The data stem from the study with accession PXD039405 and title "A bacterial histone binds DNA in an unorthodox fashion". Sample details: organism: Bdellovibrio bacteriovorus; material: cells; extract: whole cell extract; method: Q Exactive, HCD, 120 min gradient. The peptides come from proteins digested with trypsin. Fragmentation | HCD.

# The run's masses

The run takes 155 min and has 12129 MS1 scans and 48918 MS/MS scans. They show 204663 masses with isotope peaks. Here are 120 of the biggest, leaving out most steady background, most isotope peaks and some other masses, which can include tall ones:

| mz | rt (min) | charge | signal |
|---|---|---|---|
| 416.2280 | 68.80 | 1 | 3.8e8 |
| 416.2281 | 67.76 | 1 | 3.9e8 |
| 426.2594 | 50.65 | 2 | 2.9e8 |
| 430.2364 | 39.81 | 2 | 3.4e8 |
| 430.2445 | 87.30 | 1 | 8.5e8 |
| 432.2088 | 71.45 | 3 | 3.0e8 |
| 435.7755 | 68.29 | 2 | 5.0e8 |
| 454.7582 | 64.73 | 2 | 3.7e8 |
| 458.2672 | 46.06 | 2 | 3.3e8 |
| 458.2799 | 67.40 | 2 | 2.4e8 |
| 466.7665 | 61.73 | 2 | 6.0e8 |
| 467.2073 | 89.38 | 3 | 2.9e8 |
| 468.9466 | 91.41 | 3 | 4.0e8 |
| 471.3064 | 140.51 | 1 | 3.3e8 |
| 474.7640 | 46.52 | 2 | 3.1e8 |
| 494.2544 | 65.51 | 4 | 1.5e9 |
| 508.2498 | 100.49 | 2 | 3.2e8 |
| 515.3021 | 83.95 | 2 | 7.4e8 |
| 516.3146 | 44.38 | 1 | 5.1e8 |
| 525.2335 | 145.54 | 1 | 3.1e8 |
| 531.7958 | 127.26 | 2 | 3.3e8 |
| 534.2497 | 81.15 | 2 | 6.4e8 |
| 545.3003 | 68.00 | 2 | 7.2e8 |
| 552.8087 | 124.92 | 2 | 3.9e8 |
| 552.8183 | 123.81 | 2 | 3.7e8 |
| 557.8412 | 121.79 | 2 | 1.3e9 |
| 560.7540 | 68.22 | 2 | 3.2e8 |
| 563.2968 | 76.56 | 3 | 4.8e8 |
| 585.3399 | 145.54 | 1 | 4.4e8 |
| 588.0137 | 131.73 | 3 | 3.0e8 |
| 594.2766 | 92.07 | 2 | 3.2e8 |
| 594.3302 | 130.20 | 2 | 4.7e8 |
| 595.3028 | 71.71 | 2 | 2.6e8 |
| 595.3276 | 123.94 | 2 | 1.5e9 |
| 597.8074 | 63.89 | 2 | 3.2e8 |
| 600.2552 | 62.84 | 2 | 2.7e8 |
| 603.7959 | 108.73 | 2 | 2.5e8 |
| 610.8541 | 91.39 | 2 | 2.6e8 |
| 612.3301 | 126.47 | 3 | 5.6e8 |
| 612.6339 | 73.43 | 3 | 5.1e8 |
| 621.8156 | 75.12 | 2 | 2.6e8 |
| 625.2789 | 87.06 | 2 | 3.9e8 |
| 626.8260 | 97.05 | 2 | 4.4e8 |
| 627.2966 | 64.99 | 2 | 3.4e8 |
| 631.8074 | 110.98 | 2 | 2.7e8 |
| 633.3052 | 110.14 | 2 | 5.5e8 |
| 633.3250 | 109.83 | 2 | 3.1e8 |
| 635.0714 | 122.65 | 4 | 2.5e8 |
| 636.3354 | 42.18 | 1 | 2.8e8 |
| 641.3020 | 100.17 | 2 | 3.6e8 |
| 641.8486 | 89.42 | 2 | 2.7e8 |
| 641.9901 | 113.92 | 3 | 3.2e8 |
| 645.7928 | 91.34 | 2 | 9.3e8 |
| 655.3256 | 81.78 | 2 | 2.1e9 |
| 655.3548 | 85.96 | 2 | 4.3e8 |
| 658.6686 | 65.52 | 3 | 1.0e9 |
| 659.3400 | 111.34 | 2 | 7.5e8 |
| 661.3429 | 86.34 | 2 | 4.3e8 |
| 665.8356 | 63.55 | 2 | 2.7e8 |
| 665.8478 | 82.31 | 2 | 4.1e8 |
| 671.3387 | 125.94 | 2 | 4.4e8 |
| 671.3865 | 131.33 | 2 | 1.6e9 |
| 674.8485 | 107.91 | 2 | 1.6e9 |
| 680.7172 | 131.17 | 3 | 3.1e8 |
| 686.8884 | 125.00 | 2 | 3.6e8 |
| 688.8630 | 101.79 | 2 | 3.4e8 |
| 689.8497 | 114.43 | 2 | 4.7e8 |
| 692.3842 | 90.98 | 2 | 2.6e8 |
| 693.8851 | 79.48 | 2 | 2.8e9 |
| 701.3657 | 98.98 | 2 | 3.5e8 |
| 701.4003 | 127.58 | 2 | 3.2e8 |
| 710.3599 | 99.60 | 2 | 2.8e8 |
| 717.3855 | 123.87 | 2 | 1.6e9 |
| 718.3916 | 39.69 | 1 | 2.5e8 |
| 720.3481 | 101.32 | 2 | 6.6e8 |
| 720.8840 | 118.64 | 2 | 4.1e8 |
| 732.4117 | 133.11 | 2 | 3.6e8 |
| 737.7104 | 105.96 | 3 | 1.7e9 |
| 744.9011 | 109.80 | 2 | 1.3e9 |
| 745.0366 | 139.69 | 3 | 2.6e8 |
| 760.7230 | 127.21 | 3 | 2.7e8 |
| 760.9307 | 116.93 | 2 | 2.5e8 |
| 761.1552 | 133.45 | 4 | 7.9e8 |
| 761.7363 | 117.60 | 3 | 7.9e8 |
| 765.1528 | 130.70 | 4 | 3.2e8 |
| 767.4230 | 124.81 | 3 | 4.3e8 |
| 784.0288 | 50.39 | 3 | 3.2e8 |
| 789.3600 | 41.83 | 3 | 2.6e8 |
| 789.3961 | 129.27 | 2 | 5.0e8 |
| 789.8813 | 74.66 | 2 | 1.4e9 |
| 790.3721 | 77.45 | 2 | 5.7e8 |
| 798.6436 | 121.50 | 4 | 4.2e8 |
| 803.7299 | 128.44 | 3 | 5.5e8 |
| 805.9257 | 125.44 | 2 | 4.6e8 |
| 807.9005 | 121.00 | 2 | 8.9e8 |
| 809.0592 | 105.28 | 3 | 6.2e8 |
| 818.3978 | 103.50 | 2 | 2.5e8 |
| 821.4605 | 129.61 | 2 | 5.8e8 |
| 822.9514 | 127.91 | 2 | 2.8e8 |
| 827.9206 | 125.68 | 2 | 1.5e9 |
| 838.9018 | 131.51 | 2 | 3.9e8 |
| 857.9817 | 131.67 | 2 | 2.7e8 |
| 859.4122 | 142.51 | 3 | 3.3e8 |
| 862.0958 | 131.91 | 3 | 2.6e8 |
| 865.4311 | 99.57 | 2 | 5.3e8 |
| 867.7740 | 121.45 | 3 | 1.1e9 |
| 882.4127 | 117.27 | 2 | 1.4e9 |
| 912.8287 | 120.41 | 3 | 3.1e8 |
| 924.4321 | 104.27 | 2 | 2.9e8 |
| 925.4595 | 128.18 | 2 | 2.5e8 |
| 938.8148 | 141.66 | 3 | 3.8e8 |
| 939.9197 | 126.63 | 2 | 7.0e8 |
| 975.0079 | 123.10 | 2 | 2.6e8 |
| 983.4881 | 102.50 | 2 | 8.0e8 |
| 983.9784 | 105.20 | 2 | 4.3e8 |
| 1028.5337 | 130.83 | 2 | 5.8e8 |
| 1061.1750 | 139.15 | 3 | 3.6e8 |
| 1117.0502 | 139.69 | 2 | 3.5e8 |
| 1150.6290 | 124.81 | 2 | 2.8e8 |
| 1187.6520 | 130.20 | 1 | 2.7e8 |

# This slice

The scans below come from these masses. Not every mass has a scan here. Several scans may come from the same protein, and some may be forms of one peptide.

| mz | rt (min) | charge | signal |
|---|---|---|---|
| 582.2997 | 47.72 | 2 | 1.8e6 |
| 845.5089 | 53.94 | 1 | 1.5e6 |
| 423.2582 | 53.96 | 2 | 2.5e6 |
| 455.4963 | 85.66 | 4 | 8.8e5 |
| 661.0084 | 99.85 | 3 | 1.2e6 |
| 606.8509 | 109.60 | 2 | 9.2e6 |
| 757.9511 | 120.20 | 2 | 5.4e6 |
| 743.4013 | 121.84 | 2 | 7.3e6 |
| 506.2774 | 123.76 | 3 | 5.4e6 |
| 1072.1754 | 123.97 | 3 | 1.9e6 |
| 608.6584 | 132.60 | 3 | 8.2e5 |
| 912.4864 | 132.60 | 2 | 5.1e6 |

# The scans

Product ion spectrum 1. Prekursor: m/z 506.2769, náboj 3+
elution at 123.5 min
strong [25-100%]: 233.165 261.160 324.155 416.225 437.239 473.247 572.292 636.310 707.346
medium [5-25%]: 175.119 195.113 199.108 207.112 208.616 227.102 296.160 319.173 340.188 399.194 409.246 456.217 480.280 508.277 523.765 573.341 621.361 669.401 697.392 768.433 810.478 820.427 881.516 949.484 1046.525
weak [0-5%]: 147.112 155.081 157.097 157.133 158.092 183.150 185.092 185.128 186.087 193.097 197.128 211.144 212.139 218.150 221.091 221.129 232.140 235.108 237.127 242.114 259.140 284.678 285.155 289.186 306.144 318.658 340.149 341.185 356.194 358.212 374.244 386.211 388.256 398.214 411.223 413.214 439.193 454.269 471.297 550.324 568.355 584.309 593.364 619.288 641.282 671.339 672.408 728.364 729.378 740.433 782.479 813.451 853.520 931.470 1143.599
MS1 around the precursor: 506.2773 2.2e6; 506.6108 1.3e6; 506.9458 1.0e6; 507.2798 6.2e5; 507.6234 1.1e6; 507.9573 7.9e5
Fragment assignments: no ion series assigned
Match: no peptide assigned

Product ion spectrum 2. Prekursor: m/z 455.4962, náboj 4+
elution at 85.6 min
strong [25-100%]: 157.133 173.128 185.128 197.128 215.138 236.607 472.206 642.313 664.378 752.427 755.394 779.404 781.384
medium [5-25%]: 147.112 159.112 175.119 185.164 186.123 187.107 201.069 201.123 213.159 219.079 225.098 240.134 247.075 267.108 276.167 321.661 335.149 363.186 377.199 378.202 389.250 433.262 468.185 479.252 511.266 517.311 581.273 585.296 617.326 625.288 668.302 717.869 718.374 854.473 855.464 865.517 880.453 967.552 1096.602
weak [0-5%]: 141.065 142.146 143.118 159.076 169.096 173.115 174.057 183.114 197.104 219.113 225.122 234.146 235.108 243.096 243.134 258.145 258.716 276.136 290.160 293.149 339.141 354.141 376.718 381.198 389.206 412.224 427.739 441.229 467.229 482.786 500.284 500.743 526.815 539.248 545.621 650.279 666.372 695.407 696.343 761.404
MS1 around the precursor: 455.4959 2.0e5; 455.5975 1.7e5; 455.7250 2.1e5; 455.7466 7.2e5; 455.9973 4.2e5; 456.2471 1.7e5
Fragment assignments: 175.119 (y1) | 335.149 (y2) | 472.206 (y3) | 236.607 (y3 2+) | 585.296 (y4) | 293.149 (y4 2+) | 642.313 (y5) | 321.661 (y5 2+) | 755.394 (y6) | 378.202 (y6 2+) | 854.473 (y7) | 427.739 (y7 2+) | 967.552 (y8) | 1096.602 (y9) | 617.326 (y10 2+) | 717.869 (y12 2+) | 545.621 (y14 3+) | 185.128 (b2) | 625.288 (y5-NH3) | 157.133 (a2) | 173.128 (internal-LS-CO) | 183.114 (internal-LS-H2O) | 185.164 (internal-LV-CO) | 197.104 (internal-SH-CO) | 201.123 (internal-LS) | 213.159 (internal-LV) | 215.138 (internal-EL-CO) | 225.098 (internal-SH) | 225.122 (internal-EL-H2O) | 243.134 (internal-EL) | 267.108 (internal-HE) | 339.141 (internal-NSH) | 354.141 (internal-SHE) | 468.185 (internal-NSHE)
Match: ALSLNSHELVLGIHC[Carbamidomethyl]R
Estimated confidence: 0.99

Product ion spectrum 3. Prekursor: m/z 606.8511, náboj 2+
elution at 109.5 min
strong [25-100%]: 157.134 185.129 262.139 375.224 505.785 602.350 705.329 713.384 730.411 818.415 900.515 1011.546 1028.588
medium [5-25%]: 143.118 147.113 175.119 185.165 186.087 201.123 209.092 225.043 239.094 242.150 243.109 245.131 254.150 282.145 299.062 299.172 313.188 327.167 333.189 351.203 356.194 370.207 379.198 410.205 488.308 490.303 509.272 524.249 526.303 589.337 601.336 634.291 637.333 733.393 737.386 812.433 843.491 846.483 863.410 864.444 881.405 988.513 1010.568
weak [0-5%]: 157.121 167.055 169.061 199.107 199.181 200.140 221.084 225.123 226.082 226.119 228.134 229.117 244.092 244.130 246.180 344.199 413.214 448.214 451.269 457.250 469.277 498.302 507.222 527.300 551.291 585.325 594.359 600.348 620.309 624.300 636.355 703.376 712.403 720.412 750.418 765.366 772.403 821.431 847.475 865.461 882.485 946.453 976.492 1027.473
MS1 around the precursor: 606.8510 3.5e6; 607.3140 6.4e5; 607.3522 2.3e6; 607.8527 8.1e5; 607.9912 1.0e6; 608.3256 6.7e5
Fragment assignments: 147.113 (y1) | 262.139 (y2) | 375.224 (y3) | 488.308 (y4) | 602.350 (y5) | 730.411 (y6) | 843.491 (y7) | 900.515 (y8) | 185.129 (b2) | 313.188 (b3) | 370.207 (b4) | 244.130 (y2-H2O) | 585.325 (y5-NH3) | 712.403 (y6-H2O) | 713.384 (y6-NH3) | 1010.568 (y9-H2O) | 1011.546 (y9-NH3) | 505.785 (y9-H2O 2+) | 157.134 (a2) | 186.087 (internal-QG) | 200.140 (internal-NL-CO) | 201.123 (internal-LD-CO) | 228.134 (internal-NL) | 229.117 (internal-LD) | 242.150 (internal-LQ) | 243.109 (internal-QN) | 299.172 (internal-LQG) | 356.194 (internal-LQN) | 413.214 (internal-GLQN) | 469.277 (internal-LQNL)
Match: ALQGLQNLLDK
Estimated confidence: 0.99
Likely co-fragmented peptide: EPGILAWDASR (2+), giving 175.119 (y1) | 333.189 (y3) | 448.214 (y4) | 634.291 (y5) | 705.329 (y6) | 818.415 (y7)

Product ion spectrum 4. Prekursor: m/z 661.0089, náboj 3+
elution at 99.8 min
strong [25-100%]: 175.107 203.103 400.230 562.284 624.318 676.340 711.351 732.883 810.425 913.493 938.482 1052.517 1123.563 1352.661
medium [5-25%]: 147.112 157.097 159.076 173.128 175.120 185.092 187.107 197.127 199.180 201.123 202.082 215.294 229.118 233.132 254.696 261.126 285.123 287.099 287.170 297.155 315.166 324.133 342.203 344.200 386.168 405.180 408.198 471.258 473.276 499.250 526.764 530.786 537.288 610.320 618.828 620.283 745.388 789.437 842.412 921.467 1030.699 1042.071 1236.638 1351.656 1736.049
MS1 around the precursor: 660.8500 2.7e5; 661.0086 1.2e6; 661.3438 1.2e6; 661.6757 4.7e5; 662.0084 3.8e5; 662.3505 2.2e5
Fragment assignments: 175.120 (y1) | 400.230 (y3) | 537.288 (y4) | 624.318 (y5) | 711.351 (y6) | 810.425 (y7) | 938.482 (y8) | 1052.517 (y9) | 526.764 (y9 2+) | 1123.563 (y10) | 562.284 (y10 2+) | 1236.638 (y11) | 618.828 (y11 2+) | 1351.656 (y12) | 676.340 (y12 2+) | 732.883 (y13 2+) | 789.437 (y14 2+) | 203.103 (b2) | 921.467 (y8-NH3) | 610.320 (y11-NH3 2+) | 185.092 (b2-H2O) | 386.168 (b4-H2O) | 499.250 (b5-H2O) | 175.107 (a2) | 173.128 (internal-SL-CO) | 187.107 (internal-VS) | 201.123 (internal-SL) | 202.082 (internal-NS) | 229.118 (internal-ID) | 297.155 (internal-NSL-H2O) | 315.166 (internal-NSL) | 342.203 (internal-LID)
Match: TTNSLIDLANQVSSHPQR
Estimated confidence: 0.99

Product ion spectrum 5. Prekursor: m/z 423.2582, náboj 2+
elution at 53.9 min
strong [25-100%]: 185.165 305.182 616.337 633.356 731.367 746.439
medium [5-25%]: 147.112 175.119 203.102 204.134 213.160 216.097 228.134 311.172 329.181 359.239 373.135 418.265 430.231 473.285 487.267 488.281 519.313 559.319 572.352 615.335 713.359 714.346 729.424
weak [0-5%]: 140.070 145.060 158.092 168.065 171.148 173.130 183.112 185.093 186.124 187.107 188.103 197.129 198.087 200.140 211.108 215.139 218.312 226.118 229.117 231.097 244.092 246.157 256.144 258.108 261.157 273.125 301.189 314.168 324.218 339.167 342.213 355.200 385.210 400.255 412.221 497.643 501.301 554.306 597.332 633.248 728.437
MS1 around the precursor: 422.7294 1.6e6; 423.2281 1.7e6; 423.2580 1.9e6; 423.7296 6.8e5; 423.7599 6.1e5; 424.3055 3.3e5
Fragment assignments: 147.112 (y1) | 204.134 (y2) | 305.182 (y3) | 418.265 (y4) | 519.313 (y5) | 633.356 (y6) | 746.439 (y7) | 213.160 (b2) | 186.124 (y2-H2O) | 187.107 (y2-NH3) | 400.255 (y4-H2O) | 501.301 (y5-H2O) | 185.165 (a2) | 188.103 (internal-NT-CO) | 197.129 (internal-TL-H2O) | 198.087 (internal-NT-H2O) | 200.140 (internal-LN-CO) | 215.139 (internal-TL) | 216.097 (internal-NT) | 228.134 (internal-LN) | 311.172 (internal-LNT-H2O) | 329.181 (internal-LNT) | 430.231 (internal-NTLT)
Match: VLNTLTGK
Estimated confidence: 0.99

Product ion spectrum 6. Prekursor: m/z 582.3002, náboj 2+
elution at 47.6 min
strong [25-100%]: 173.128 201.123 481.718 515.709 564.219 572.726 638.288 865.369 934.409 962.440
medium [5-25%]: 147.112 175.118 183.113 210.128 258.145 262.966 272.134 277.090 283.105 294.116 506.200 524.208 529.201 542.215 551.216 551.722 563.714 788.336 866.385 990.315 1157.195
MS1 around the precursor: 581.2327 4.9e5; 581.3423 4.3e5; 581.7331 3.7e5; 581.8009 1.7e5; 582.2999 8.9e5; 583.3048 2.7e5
Fragment assignments: no ion series assigned
Match: not identified

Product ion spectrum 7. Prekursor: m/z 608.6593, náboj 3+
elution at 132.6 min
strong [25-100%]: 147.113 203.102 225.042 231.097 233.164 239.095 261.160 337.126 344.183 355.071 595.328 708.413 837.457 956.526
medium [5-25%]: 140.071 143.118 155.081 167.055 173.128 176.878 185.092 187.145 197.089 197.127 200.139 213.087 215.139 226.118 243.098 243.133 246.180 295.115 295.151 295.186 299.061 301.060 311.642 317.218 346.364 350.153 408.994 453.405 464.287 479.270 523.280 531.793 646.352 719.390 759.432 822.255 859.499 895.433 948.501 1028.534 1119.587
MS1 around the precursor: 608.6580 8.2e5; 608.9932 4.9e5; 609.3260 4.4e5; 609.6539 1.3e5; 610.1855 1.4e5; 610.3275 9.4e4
Fragment assignments: 147.113 (y1) | 246.180 (y2) | 317.218 (y3) | 464.287 (y4) | 595.328 (y5) | 708.413 (y6) | 837.457 (y7) | 531.793 (y9 2+) | 1119.587 (y10) | 231.097 (b2) | 344.183 (b3) | 948.501 (y8-NH3) | 523.280 (y9-NH3 2+) | 213.087 (b2-H2O) | 203.102 (a2) | 350.153 (internal-MFA)
Match: TEIFLTGPQEIMFAVK
Estimated confidence: 0.99

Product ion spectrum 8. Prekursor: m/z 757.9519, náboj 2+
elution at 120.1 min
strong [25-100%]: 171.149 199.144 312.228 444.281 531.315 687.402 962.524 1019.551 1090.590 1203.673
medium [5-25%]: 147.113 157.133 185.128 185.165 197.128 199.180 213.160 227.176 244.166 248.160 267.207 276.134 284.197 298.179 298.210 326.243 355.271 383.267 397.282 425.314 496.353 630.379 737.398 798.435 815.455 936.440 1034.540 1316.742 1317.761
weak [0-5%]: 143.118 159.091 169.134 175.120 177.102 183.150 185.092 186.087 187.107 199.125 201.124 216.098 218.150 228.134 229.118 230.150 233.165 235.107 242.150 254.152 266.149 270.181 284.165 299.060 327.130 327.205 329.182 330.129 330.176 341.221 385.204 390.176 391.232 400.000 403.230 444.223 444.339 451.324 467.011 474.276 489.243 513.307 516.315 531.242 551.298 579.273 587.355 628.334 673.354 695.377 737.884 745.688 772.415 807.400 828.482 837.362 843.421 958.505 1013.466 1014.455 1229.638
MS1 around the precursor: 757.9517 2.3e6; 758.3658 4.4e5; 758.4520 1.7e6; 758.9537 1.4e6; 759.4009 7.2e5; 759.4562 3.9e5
Fragment assignments: 147.113 (y1) | 248.160 (y2) | 444.281 (y4) | 531.315 (y5) | 630.379 (y6) | 687.402 (y7) | 815.455 (y8) | 962.524 (y9) | 1019.551 (y10) | 1090.590 (y11) | 1203.673 (y12) | 199.144 (b2) | 312.228 (b3) | 425.314 (b4) | 496.353 (b5) | 230.150 (y2-H2O) | 513.307 (y5-H2O) | 798.435 (y8-NH3) | 171.149 (a2) | 157.133 (internal-LA-CO) | 169.134 (internal-PV-CO) | 185.092 (internal-SP) | 185.128 (internal-LA) | 185.165 (internal-VI-CO) | 186.087 (internal-QG) | 187.107 (internal-VS) | 197.128 (internal-PV) | 199.180 (internal-IL-CO) | 201.124 (internal-VT) | 213.160 (internal-VI) | 227.176 (internal-IL) | 242.150 (internal-LAG) | 276.134 (internal-FQ) | 298.179 (internal-PVT) | 298.210 (internal-ILA) | 326.243 (internal-VIL) | 390.176 (internal-GFQG) | 397.282 (internal-VILA)
Match: VVILAGFQGVSPVTK
Estimated confidence: 0.99

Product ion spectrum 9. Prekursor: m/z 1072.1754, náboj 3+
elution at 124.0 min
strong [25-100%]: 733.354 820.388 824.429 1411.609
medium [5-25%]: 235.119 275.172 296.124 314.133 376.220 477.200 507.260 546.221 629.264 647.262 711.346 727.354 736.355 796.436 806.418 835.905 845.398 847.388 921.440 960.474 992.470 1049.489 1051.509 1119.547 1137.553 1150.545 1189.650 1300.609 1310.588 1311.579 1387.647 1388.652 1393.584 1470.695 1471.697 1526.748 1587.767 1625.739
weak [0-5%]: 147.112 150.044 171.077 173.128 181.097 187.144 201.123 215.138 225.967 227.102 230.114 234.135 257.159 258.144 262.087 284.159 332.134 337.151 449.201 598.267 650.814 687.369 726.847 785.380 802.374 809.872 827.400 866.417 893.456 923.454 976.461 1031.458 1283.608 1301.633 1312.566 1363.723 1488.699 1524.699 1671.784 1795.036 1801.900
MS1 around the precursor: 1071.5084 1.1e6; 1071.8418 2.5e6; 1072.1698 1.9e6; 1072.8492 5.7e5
Fragment assignments: 147.112 (y1) | 275.172 (y2) | 376.220 (y3) | 507.260 (y4) | 733.354 (y6) | 820.388 (y7) | 921.440 (y8) | 992.470 (y9) | 1049.489 (y10) | 1150.545 (y11) | 1310.588 (y12) | 1411.609 (y13) | 1524.699 (y14) | 1625.739 (y15) | 235.119 (b2) | 598.267 (b5) | 711.346 (b6) | 824.429 (b7) | 1137.553 (b10) | 1300.609 (b11) | 650.814 (b11 2+) | 1387.647 (b12) | 1488.699 (b13) | 1587.767 (b14) | 1801.900 (b16) | 257.159 (y2-H2O) | 258.144 (y2-NH3) | 802.374 (y7-H2O) | 332.134 (b3-H2O) | 806.418 (b7-H2O) | 1119.547 (b10-H2O) | 1470.695 (b13-H2O) | 785.380 (b14-H2O 2+) | 835.905 (b15-H2O 2+) | 796.436 (a7) | 173.128 (internal-TV-CO) | 187.144 (internal-TL-CO) | 201.123 (internal-TV) | 215.138 (internal-TL) | 227.102 (internal-PE) | 230.114 (internal-TQ) | 262.087 (internal-TC[Carbamidomethyl]) | 296.124 (internal-PTD-H2O) | 314.133 (internal-PTD) | 477.200 (internal-PTDY) | 687.369 (internal-PDFTLL) | 1388.652 (b12 13C) | 1471.697 (b13-H2O 13C)
Match: HPDFTLLPTDYSTVTLTC[Carbamidomethyl]TGATSPEMTQK selected as M+2
Estimated confidence: 0.99

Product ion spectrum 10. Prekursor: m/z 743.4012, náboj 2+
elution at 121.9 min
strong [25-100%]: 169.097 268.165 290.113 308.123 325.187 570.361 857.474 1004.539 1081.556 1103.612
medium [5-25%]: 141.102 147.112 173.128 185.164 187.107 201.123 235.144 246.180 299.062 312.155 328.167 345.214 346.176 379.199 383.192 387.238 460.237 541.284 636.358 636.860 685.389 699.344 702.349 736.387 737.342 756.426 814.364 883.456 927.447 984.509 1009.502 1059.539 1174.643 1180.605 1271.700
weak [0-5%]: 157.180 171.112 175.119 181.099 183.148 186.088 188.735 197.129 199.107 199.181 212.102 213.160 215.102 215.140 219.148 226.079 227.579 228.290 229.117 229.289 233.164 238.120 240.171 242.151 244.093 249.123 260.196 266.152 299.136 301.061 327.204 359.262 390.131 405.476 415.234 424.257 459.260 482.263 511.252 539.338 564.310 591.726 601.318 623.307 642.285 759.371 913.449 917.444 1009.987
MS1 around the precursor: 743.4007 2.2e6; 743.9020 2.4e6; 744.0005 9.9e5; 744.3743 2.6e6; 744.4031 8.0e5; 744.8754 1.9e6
Fragment assignments: 147.112 (y1) | 246.180 (y2) | 359.262 (y3) | 570.361 (y5) | 685.389 (y6) | 756.426 (y7) | 857.474 (y8) | 1004.539 (y9) | 1103.612 (y10) | 1174.643 (y11) | 1271.700 (y12) | 636.358 (y12 2+) | 215.102 (b2) | 312.155 (b3) | 383.192 (b4) | 482.263 (b5) | 187.107 (a2) | 268.165 (internal-VPA) | 325.187 (internal-PNI) | 327.204 (internal-NIV) | 415.234 (internal-PAVF) | 424.257 (internal-PNIV)
Match: DVPAVFTADPNIVK
Estimated confidence: 0.99
Likely co-fragmented peptide: GSYVPTFIYDPTK (2+), giving 308.123 (b3) | 345.214 (y3) | 460.237 (y4) | 623.307 (y5) | 736.387 (y6) | 883.456 (y7) | 984.509 (y8) | 1081.556 (y9)

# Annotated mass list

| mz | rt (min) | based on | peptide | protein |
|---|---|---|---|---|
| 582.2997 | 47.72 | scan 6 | not assigned | - |
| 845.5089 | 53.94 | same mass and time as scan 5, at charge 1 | VLNTLTGK | lysC |
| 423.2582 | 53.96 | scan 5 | VLNTLTGK | lysC |
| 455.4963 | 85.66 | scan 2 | ALSLNSHELVLGIHC[Carbamidomethyl]R | lysC |
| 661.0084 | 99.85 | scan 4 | TTNSLIDLANQVSSHPQR | lysC |
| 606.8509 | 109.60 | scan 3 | ALQGLQNLLDK | lysC |
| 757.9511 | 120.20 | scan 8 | VVILAGFQGVSPVTK | lysC |
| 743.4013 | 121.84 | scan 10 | DVPAVFTADPNIVK | lysC |
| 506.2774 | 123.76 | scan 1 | not assigned | - |
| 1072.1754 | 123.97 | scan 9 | HPDFTLLPTDYSTVTLTC[Carbamidomethyl]TGATSPEMTQK selected as M+2 | lysC |
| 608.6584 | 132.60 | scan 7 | TEIFLTGPQEIMFAVK | lysC |
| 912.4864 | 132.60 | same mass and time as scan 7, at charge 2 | TEIFLTGPQEIMFAVK | lysC |

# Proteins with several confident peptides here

- Scans 2, 3, 4, 5, 7, 8, 9 and 10: 8 peptides of Aspartokinase (lysC, Q6MQE3). These scans cover residues 46-63, 130-144, 175-188, 254-269, 276-286, 304-319 and 325-361 of its 395 residues.